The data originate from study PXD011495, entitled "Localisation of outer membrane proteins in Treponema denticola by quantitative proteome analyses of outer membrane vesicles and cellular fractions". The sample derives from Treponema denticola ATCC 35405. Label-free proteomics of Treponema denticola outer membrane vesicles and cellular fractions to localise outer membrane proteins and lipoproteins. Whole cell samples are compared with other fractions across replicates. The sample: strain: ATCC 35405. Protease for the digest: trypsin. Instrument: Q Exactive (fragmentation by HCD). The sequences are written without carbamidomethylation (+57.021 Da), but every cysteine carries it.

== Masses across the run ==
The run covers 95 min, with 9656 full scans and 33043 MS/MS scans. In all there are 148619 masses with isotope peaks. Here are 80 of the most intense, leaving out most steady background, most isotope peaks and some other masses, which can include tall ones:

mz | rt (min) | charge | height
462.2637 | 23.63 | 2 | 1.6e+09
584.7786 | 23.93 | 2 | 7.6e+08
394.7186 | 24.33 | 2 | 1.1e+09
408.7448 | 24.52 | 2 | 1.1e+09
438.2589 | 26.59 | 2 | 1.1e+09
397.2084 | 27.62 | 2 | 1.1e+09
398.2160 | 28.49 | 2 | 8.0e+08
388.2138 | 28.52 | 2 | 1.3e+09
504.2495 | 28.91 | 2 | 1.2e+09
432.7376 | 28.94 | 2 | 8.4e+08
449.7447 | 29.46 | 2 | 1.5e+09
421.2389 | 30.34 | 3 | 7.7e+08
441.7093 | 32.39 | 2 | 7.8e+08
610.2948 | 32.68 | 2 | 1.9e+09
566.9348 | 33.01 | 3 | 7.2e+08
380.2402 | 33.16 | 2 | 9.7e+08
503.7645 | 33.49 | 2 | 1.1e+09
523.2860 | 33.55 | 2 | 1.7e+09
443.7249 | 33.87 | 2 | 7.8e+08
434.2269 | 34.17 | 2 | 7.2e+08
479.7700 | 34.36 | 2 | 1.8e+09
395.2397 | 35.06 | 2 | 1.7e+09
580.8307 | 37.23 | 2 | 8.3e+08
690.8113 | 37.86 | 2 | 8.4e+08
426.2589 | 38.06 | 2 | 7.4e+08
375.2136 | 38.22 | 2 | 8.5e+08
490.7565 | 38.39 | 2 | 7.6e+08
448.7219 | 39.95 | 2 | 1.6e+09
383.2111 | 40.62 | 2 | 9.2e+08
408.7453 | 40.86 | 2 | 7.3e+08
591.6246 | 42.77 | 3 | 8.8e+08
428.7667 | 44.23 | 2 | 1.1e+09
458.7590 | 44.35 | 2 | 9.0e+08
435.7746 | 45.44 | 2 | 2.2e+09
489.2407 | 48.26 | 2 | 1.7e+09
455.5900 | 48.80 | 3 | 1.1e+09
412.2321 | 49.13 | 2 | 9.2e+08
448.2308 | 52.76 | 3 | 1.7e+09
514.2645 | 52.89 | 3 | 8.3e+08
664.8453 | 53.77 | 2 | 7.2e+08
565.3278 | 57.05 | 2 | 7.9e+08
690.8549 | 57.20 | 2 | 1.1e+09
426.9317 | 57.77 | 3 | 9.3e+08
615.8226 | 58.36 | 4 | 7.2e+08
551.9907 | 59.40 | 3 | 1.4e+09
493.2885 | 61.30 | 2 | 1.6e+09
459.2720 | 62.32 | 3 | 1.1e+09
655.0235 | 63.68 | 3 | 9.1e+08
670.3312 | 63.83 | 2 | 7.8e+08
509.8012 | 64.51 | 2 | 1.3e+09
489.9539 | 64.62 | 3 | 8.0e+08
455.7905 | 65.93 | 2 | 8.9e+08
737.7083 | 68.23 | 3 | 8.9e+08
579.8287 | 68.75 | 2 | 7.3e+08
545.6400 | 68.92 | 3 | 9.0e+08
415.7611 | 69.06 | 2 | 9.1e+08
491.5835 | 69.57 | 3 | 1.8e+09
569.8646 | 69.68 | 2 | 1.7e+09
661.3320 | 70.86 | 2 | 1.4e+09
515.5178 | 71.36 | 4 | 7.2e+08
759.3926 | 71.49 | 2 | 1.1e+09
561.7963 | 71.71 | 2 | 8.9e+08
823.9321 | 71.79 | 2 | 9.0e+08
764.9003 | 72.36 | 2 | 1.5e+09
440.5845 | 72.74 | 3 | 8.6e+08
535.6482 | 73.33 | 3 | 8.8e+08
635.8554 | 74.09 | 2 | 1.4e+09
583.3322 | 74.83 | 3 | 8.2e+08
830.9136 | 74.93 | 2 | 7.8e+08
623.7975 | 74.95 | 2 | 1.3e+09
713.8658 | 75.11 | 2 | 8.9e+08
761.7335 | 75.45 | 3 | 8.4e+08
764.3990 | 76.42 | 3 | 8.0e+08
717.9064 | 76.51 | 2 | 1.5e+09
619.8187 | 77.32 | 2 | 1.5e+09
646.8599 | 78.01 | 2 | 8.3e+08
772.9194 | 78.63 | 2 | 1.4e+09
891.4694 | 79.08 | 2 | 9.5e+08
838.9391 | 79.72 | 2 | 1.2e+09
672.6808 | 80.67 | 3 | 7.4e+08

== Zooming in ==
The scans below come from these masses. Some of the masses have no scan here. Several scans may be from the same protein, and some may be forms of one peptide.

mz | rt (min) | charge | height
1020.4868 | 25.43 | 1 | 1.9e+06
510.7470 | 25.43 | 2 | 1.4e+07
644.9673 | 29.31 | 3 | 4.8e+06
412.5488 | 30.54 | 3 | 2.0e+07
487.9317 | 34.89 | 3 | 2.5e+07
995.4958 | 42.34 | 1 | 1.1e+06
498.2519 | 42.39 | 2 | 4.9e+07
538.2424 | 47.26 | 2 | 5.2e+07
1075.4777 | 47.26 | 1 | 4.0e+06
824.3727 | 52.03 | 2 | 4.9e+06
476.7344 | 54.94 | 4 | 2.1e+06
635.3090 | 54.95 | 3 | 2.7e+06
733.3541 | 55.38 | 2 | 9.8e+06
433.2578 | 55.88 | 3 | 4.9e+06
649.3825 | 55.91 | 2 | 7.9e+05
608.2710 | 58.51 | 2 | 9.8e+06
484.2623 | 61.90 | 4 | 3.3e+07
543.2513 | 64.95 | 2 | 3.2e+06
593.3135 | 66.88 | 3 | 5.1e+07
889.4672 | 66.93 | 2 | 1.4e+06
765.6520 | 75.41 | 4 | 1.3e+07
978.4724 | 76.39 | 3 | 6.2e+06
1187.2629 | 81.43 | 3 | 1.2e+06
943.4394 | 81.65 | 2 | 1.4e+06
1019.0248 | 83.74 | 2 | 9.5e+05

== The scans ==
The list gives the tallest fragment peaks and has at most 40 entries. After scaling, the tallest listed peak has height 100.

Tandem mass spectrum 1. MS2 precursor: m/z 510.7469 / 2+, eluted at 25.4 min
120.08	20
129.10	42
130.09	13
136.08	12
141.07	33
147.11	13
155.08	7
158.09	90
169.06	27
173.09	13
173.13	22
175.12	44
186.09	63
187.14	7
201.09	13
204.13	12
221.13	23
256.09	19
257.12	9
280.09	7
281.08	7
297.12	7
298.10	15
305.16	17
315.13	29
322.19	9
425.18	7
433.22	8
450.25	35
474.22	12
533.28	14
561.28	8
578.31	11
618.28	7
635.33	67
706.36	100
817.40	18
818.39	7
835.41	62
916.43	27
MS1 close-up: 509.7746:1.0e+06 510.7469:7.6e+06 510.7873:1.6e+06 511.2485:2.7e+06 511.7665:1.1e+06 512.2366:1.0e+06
Peptide call: NAEAGQGAFR (firm, 99%)
From: Isoleucine--tRNA ligase (ileS, Q73JB2)
Ion assignments: 120.08 imm(F) | 158.09 a2 | 169.06 b2-NH3 | 173.09 internal AE-CO | 175.12 y1 | 186.09 b2 | 201.09 internal AE | 257.12 internal AGQ | 297.12 b3-H2O | 298.10 b3-NH3 | 305.16 y2-NH3 | 315.13 b3 | 322.19 y2 | 425.18 b5-H2O | 433.22 y4-NH3 | 450.25 y4 | 561.28 y5-NH3 | 578.31 y5 | 635.33 y6 | 706.36 y7 | 817.40 y8-H2O | 835.41 y8

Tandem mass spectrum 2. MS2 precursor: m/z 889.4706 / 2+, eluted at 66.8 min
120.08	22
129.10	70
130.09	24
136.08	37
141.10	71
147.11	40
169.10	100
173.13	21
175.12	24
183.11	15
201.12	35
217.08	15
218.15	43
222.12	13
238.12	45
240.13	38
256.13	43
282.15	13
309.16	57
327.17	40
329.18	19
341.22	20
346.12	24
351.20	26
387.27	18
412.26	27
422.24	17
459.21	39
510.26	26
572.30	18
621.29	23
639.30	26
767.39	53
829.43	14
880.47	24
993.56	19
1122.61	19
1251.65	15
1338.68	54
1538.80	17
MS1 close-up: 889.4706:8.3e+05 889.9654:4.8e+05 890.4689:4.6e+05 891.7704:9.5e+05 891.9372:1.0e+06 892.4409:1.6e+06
Peptide call: APASISEELIKEYEAK (good, 90%)
From: Elongation factor G 2 (fusA2, Q73NV3)
Ion assignments: 129.10 y1-H2O | 130.09 y1-NH3 | 136.08 imm(Y) | 141.10 a2 | 147.11 y1 | 169.10 b2 | 201.12 y2-NH3 | 217.08 internal SE | 218.15 y2 | 222.12 b3-H2O | 238.12 internal PAS-H2O | 240.13 b3 | 256.13 internal PAS | 309.16 b4-H2O | 327.17 b4 | 329.18 y3-H2O | 346.12 internal SEE | 422.24 b5-H2O | 459.21 internal ISEE | 510.26 y4 | 621.29 y5-H2O | 639.30 y5 | 767.39 y6 | 880.47 y7 | 993.56 y8 | 1122.61 y9 | 1251.65 y10 | 1338.68 y11 | 1538.80 y13

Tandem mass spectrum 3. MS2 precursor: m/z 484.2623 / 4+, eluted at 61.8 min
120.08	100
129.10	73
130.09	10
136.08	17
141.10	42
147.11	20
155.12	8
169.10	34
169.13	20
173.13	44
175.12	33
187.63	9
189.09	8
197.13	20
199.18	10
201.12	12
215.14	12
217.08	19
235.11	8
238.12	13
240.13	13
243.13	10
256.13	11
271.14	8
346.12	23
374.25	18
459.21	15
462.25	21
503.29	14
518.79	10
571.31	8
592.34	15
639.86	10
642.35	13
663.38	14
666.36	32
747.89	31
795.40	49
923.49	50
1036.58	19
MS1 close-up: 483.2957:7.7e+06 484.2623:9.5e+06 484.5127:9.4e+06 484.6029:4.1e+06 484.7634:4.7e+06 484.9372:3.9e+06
Compared with scan 2, the neutral mass is about 156.09 Da heavier. Recurring here: that scan's b2 and b3. Shifted by that mass: scan 2's y2 to 374.25 (y3 here), y4 to 666.36 (y5 here), y5 to 795.40 (y6 here), y6 to 923.49 (y7 here), y7 to 1036.58 (y8 here).
Peptide call: APASISEELIKEYEAKR (firm, 99%)
From: Elongation factor G 2 (fusA2, Q73NV3)
Ion assignments: 136.08 imm(Y) | 141.10 a2 | 169.10 b2 | 173.13 internal SI-CO | 175.12 y1 | 187.63 y3 2+ | 189.09 internal SE-CO | 201.12 internal SI | 215.14 internal EL-CO | 217.08 internal SE | 238.12 internal PAS-H2O | 240.13 b3 | 243.13 internal EL | 256.13 internal PAS | 346.12 internal SEE | 374.25 y3 | 459.21 internal ISEE | 462.25 y7 2+ | 503.29 y4 | 518.79 y8 2+ | 639.86 y10 2+ | 666.36 y5 | 747.89 y12 2+ | 795.40 y6 | 923.49 y7 | 1036.58 y8

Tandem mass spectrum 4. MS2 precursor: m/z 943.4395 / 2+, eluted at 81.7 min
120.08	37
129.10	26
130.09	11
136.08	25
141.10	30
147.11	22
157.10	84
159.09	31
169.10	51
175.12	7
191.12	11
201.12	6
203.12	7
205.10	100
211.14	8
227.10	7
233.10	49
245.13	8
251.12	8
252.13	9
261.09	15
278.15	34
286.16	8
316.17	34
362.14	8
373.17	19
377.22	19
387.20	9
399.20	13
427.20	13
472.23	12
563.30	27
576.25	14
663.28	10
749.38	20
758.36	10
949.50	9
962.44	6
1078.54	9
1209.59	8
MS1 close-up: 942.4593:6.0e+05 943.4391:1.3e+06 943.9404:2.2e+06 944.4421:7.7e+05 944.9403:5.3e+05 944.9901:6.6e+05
Peptide call: TMEPAFMESIWWVMK (firm, 99%)
From: Isoleucine--tRNA ligase (ileS, Q73JB2)
Ion assignments: 120.08 imm(F) | 129.10 y1-H2O | 130.09 y1-NH3 | 141.10 internal PA-CO | 147.11 y1 | 159.09 imm(W) | 169.10 internal PA | 201.12 internal SI | 205.10 a2 | 227.10 internal EP | 233.10 b2 | 261.09 internal ME | 278.15 y2 | 286.16 internal WV | 316.17 internal PAF | 362.14 b3 | 373.17 internal WW | 377.22 y3 | 387.20 internal SIW | 472.23 internal WWV | 563.30 y4 | 576.25 internal PAFME | 663.28 internal PAFMES | 749.38 y5 | 949.50 y7 | 1078.54 y8 | 1209.59 y9

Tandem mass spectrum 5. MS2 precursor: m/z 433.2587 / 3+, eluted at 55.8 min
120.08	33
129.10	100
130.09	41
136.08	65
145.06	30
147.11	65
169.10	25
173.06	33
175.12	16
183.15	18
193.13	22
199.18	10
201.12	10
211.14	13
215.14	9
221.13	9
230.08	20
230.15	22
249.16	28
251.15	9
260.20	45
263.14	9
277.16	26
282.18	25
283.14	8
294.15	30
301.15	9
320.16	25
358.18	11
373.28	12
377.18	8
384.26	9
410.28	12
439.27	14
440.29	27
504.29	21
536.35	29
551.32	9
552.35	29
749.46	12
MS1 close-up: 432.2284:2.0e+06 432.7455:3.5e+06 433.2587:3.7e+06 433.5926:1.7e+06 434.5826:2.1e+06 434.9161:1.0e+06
Peptide call: AAKPAILEPIM[+15.9949]K (good, 90%)
From: Elongation factor G 2 (fusA2, Q73NV3)
Ion assignments: 129.10 y1-H2O | 130.09 y1-NH3 | 147.11 y1 | 230.15 y2-CH4SO | 282.18 internal PAI | 294.15 y2 | 358.18 internal PIM[+15.9949] | 410.28 internal KPAI | 439.27 b5 | 440.29 y4-CH4SO | 504.29 y4 | 552.35 b6

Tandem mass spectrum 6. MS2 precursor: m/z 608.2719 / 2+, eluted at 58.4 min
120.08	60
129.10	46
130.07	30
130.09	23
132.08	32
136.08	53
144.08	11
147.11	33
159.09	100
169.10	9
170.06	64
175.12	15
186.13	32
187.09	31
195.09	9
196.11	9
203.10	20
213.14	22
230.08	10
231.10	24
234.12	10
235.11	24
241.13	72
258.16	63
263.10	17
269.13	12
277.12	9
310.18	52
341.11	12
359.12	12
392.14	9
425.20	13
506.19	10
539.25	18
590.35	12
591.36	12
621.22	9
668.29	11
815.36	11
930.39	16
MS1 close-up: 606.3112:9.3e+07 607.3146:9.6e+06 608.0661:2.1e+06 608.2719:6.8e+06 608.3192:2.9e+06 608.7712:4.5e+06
Peptide call: WVDFENDYK (firm, 99%)
From: Isoleucine--tRNA ligase (ileS, Q73JB2)
Ion assignments: 120.08 imm(F) | 129.10 y1-H2O | 130.09 y1-NH3 | 136.08 imm(Y) | 147.11 y1 | 159.09 imm(W) | 230.08 internal ND | 235.11 internal DF-CO | 258.16 a2 | 263.10 internal DF | 277.12 internal FE | 310.18 y2 | 341.11 internal END-H2O | 359.12 internal END | 425.20 y3 | 506.19 internal DFEN | 539.25 y4 | 668.29 y5 | 815.36 y6 | 930.39 y7

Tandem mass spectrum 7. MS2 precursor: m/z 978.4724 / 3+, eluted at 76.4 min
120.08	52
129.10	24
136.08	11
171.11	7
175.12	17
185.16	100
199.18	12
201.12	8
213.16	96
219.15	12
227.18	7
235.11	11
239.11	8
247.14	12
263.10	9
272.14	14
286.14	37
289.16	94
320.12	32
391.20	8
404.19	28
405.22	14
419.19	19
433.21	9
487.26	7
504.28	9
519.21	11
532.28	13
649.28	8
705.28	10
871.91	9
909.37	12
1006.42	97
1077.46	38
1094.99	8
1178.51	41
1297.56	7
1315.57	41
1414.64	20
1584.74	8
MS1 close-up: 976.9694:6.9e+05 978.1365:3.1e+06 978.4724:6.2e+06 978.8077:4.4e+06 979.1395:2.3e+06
Peptide call: VLIGDFVTTEDGTGIVHTAPGFGEDDNR isolated at M+1 (firm, 99%)
From: Isoleucine--tRNA ligase (ileS, Q73JB2)
Ion assignments: 120.08 imm(F) | 171.11 internal IG | 175.12 y1 | 185.16 a2 | 199.18 internal LI-CO | 201.12 internal VT | 213.16 b2 | 219.15 internal FV-CO | 227.18 internal LI | 235.11 internal DF-CO | 239.11 internal HT | 247.14 internal FV | 263.10 internal DF | 272.14 y2-NH3 | 286.14 internal IGD | 289.16 y2 | 320.12 internal GDF | 404.19 y3 | 419.19 internal GDFV | 433.21 internal IGDF | 519.21 y4 | 649.28 y12-H2O 2+ | 705.28 y6 | 871.91 y17 2+ | 909.37 y8 | 1006.42 y9 | 1077.46 y10 | 1094.99 y21 2+ | 1178.51 y11 | 1297.56 y12-H2O | 1315.57 y12 | 1414.64 y13 | 1584.74 y15

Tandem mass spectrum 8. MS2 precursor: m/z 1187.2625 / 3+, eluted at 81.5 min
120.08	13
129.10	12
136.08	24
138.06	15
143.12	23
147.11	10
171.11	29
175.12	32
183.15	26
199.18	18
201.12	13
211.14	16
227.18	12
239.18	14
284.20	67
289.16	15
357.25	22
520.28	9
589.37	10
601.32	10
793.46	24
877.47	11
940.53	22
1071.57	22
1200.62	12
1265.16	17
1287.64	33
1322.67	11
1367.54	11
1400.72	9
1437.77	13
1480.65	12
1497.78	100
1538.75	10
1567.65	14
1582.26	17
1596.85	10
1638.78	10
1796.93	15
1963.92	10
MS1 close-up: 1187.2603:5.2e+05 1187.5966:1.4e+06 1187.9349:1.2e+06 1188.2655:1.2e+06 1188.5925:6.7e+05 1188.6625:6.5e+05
Peptide call: GIIISSTEDDNFTRVDAEVPLSEMFGFSTILR (firm, 99%)
From: Elongation factor G 2 (fusA2, Q73NV3)
Ion assignments: 120.08 imm(F) | 143.12 a2 | 171.11 b2 | 175.12 y1 | 183.15 internal PL-CO | 199.18 internal II-CO | 201.12 internal IS | 211.14 internal PL | 227.18 internal II | 284.20 b3 | 589.37 y5 | 793.46 y7 | 940.53 y8 | 1071.57 y9 | 1200.62 y10 | 1265.16 y22 2+ | 1287.64 y11 | 1322.67 y23 2+ | 1400.72 y12 | 1497.78 y13 | 1538.75 y27 2+ | 1582.26 y28 2+ | 1596.85 y14 | 1638.78 y29 2+ | 1796.93 y16 | 1963.92 b18
Another precursor seems to contribute: YDGQEVMLALNYVYIEDPLK [z=2] - 147.11 y1 | 357.25 y3 | 601.32 y5 | 877.47 y7 | 1437.77 y12

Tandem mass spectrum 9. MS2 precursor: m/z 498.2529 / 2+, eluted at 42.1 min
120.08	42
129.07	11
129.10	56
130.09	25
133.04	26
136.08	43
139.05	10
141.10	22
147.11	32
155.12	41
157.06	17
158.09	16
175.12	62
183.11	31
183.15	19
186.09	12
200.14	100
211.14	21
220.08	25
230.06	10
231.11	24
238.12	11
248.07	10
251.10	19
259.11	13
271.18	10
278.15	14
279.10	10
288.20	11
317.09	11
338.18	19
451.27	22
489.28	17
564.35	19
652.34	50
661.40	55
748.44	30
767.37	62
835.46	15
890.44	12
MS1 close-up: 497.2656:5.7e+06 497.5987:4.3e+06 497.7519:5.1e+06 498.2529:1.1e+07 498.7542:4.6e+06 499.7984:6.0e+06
Peptide call: CSSPLIYR (firm, 99%)
From: Isoleucine--tRNA ligase (ileS, Q73JB2)
Ion assignments: 133.04 a1 | 136.08 imm(Y) | 158.09 y1-NH3 | 175.12 y1 | 220.08 a2 | 230.06 b2-H2O | 248.07 b2 | 317.09 b3-H2O | 338.18 y2 | 451.27 y3 | 564.35 y4 | 661.40 y5 | 748.44 y6 | 835.46 y7

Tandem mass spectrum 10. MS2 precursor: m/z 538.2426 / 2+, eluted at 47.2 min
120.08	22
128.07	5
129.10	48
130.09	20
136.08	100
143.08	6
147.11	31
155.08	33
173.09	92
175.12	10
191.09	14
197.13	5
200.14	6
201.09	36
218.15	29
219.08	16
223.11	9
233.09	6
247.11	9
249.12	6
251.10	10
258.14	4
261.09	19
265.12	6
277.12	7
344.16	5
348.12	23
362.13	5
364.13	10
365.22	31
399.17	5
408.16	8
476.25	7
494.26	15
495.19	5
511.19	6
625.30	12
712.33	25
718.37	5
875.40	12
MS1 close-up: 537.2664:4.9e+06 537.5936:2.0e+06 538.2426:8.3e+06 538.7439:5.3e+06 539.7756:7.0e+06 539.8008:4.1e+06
Peptide call: AEYSMEFAK (firm, 99%)
From: Elongation factor G 2 (fusA2, Q73NV3)
Ion assignments: 120.08 imm(F) | 129.10 y1-H2O | 130.09 y1-NH3 | 136.08 imm(Y) | 147.11 y1 | 173.09 a2 | 191.09 internal SM-CO | 200.14 y2-H2O | 201.09 b2 | 218.15 y2 | 219.08 internal SM | 223.11 internal YS-CO | 233.09 internal ME-CO | 249.12 internal EF-CO | 251.10 internal YS | 261.09 internal ME | 277.12 internal EF | 348.12 internal SME | 365.22 y3 | 408.16 internal MEF | 476.25 y4-H2O | 494.26 y4 | 495.19 internal SMEF | 511.19 internal EYSM | 625.30 y5 | 712.33 y6 | 875.40 y7

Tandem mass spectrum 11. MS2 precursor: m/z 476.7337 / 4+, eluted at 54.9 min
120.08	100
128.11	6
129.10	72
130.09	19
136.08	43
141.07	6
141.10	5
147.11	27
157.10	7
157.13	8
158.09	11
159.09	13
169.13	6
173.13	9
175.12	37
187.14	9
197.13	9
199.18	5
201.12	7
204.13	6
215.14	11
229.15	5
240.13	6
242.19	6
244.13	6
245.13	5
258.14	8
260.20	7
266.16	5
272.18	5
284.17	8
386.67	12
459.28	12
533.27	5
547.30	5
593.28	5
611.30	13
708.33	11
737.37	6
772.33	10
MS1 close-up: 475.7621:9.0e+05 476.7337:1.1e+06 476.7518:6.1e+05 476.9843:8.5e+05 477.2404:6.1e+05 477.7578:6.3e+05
Peptide call: EELKELSGVFPEDM[+15.9949]HK (good, 90%)
From: Isoleucine--tRNA ligase (ileS, Q73JB2)
Ion assignments: 120.08 imm(F) | 129.10 y1-H2O | 130.09 y1-NH3 | 147.11 y1 | 240.13 internal LSG-H2O | 244.13 internal SGV | 258.14 internal LSG | 266.16 y2-H2O | 284.17 y2 | 386.67 y6 2+ | 611.30 b5-H2O | 708.33 y6-CH4SO | 737.37 b13 2+ | 772.33 y6

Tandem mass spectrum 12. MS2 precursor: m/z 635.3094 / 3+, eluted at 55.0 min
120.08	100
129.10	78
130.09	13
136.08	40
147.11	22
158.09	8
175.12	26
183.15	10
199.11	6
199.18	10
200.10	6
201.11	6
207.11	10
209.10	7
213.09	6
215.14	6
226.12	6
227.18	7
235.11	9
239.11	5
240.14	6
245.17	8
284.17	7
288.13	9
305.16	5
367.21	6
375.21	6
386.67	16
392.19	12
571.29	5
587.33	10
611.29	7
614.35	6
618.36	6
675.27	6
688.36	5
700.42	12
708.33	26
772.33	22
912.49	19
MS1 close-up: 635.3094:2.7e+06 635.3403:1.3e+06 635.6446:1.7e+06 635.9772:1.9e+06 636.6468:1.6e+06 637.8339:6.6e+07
Same neutral mass as scan 11, in a different charge state and at about the same time. Shared peaks include that scan's y1, y2, y6 and y6 2+.
Peptide call: EELKELSGVFPEDM[+15.9949]HK (good, 90%)
From: Isoleucine--tRNA ligase (ileS, Q73JB2)
Ion assignments: 120.08 imm(F) | 129.10 y1-H2O | 130.09 y1-NH3 | 147.11 y1 | 284.17 y2 | 367.21 y3-CH4SO | 386.67 y6 2+ | 675.27 y5 | 708.33 y6-CH4SO | 772.33 y6

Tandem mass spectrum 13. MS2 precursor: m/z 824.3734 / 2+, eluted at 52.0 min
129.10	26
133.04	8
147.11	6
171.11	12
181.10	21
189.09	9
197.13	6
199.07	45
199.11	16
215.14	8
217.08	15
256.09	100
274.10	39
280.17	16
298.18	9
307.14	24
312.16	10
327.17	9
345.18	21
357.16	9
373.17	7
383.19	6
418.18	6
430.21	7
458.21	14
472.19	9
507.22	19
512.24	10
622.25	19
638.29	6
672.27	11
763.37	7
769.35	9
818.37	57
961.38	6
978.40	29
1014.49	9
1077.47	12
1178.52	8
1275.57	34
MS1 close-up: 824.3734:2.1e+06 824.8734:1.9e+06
Peptide call: DTGVPTVCPVDAECK (firm, 99%)
From: Isoleucine--tRNA ligase (ileS, Q73JB2)
Ion assignments: 129.10 y1-H2O | 133.04 imm(C(cam)) | 147.11 y1 | 171.11 internal PT-CO | 181.10 internal PT-H2O | 189.09 a2 | 197.13 internal VP | 199.07 b2-H2O | 199.11 internal PT | 217.08 b2 | 256.09 b3-H2O | 274.10 b3 | 280.17 internal VPT-H2O | 298.18 internal VPT | 307.14 y2 | 312.16 internal PVD | 345.18 a4 | 357.16 internal VCP | 373.17 b4 | 383.19 internal PVDA | 418.18 y3-H2O | 458.21 internal PTVC | 472.19 internal CPVD | 507.22 y4 | 512.24 internal PVDAE | 622.25 y5 | 638.29 y11 2+ | 672.27 internal PVDAEC | 818.37 y7 | 961.38 y8-NH3 | 978.40 y8 | 1077.47 y9 | 1178.52 y10 | 1275.57 y11

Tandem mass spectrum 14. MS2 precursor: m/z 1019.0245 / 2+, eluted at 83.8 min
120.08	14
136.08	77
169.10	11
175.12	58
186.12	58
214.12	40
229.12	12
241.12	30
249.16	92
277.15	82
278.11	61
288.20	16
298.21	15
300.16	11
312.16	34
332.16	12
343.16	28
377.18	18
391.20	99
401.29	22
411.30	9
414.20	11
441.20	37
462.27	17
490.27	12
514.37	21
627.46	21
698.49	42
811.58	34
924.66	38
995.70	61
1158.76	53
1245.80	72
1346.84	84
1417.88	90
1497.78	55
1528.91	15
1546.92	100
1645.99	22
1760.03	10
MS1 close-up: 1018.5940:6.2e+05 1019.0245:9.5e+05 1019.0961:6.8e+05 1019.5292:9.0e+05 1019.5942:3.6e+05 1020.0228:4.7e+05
Peptide call: [+26.0157]-VDAEVPLSEMFGFSTILR (tentative, 40%)
From: Elongation factor G 2 (fusA2, Q73NV3), if the peptide is right
Ion assignments: 120.08 imm(F) | 175.12 y1 | 241.12 b2 | 288.20 y2 | 312.16 b3 | 401.29 y3 | 441.20 b4 | 1497.78 y13

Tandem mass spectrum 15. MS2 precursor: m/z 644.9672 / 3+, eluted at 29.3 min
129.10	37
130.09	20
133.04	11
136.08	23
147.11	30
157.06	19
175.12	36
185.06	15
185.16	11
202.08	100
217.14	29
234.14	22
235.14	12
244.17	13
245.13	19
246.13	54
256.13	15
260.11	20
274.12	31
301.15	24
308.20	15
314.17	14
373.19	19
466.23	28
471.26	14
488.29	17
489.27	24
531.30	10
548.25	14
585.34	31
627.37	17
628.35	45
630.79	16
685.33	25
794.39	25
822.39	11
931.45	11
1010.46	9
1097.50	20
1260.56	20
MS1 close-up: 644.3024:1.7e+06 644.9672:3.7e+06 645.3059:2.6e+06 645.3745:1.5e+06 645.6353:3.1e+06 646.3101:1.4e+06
Peptide call: SNVCIVYSSTHHGNTEK (firm, 99%)
From: Flavodoxin domain-containing protein (TDE_0261, Q73R31)
Ion assignments: 129.10 y1-H2O | 130.09 y1-NH3 | 133.04 imm(C(cam)) | 136.08 imm(Y) | 147.11 y1 | 185.06 b2-NH3 | 202.08 b2 | 246.13 y4 2+ | 301.15 b3 | 373.19 internal VCI | 630.79 y11 2+ | 685.33 y6 | 822.39 y7 | 1010.46 b9 | 1097.50 y10 | 1260.56 y11

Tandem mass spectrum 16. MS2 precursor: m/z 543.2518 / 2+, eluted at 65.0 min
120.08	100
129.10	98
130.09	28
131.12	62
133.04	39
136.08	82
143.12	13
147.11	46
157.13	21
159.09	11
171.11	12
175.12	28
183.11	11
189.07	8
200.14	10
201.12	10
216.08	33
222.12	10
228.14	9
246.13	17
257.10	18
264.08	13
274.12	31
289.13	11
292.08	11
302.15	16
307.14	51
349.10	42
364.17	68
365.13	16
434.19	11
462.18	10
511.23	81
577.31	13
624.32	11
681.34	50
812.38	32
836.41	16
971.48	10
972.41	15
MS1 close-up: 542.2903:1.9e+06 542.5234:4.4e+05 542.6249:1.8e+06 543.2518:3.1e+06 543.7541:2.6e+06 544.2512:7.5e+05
Peptide call: ICMGIFGCK (firm, 99%)
From: Flavodoxin domain-containing protein (TDE_0261, Q73R31)
Ion assignments: 120.08 imm(F) | 129.10 y1-H2O | 130.09 y1-NH3 | 133.04 imm(C(cam)) | 143.12 internal GI-CO | 147.11 y1 | 171.11 internal GI | 189.07 internal MG | 246.13 a2 | 264.08 internal CM-CO | 274.12 b2 | 289.13 y2-H2O | 292.08 internal CM | 302.15 internal MGI | 307.14 y2 | 349.10 internal CMG | 364.17 y3 | 365.13 internal FGC | 434.19 a4 | 462.18 b4 | 511.23 y4 | 624.32 y5 | 681.34 y6 | 812.38 y7 | 972.41 y8

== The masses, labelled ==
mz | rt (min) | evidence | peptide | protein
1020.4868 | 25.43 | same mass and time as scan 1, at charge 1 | NAEAGQGAFR | ileS
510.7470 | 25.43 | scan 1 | NAEAGQGAFR | ileS
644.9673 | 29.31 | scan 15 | SNVCIVYSSTHHGNTEK | Flavodoxin domain-containing protein (Q73R31)
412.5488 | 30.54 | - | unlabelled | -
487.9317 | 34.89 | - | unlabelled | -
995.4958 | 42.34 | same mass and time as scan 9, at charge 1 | CSSPLIYR | ileS
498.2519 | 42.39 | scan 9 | CSSPLIYR | ileS
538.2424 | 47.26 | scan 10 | AEYSMEFAK | fusA2
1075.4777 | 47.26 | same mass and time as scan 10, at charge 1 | AEYSMEFAK | fusA2
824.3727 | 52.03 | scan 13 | DTGVPTVCPVDAECK | ileS
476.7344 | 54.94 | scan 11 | EELKELSGVFPEDM[+15.9949]HK | ileS
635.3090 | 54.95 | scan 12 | EELKELSGVFPEDM[+15.9949]HK | ileS
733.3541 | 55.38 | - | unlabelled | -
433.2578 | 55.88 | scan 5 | AAKPAILEPIM[+15.9949]K | fusA2
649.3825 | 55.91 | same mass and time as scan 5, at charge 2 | AAKPAILEPIM[+15.9949]K | fusA2
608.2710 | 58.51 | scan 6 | WVDFENDYK | ileS
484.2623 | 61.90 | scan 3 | APASISEELIKEYEAKR | fusA2
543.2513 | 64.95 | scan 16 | ICMGIFGCK | Flavodoxin domain-containing protein (Q73R31)
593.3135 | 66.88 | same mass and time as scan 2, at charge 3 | APASISEELIKEYEAK | fusA2
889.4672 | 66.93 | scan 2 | APASISEELIKEYEAK | fusA2
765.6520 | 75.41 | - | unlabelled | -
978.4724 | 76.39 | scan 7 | VLIGDFVTTEDGTGIVHTAPGFGEDDNR isolated at M+1 | ileS
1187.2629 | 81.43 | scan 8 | GIIISSTEDDNFTRVDAEVPLSEMFGFSTILR | fusA2
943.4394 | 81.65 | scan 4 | TMEPAFMESIWWVMK | ileS
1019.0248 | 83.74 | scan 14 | [+26.0157]-VDAEVPLSEMFGFSTILR (only a guess) | fusA2, if the peptide is right

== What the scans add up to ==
- Scans 1, 4, 6, 7, 9, 11, 12 and 13: 7 peptides of Isoleucine--tRNA ligase (ileS, Q73JB2). These scans cover residues 141-164, 328-365, 369-383, 429-436 and 511-526 of its 1100 residues.
- Scans 2, 3, 5, 8 and 10: 5 peptides of Elongation factor G 2 (fusA2, Q73NV3). These scans cover residues 591-602, 624-655, 662-670 and 674-690 of its 695 residues. Scan 14 may belong here too.
- Scans 15 and 16: 2 peptides of Flavodoxin domain-containing protein (TDE_0261, Q73R31). These scans cover residues 2-18 and 106-114 of its 152 residues.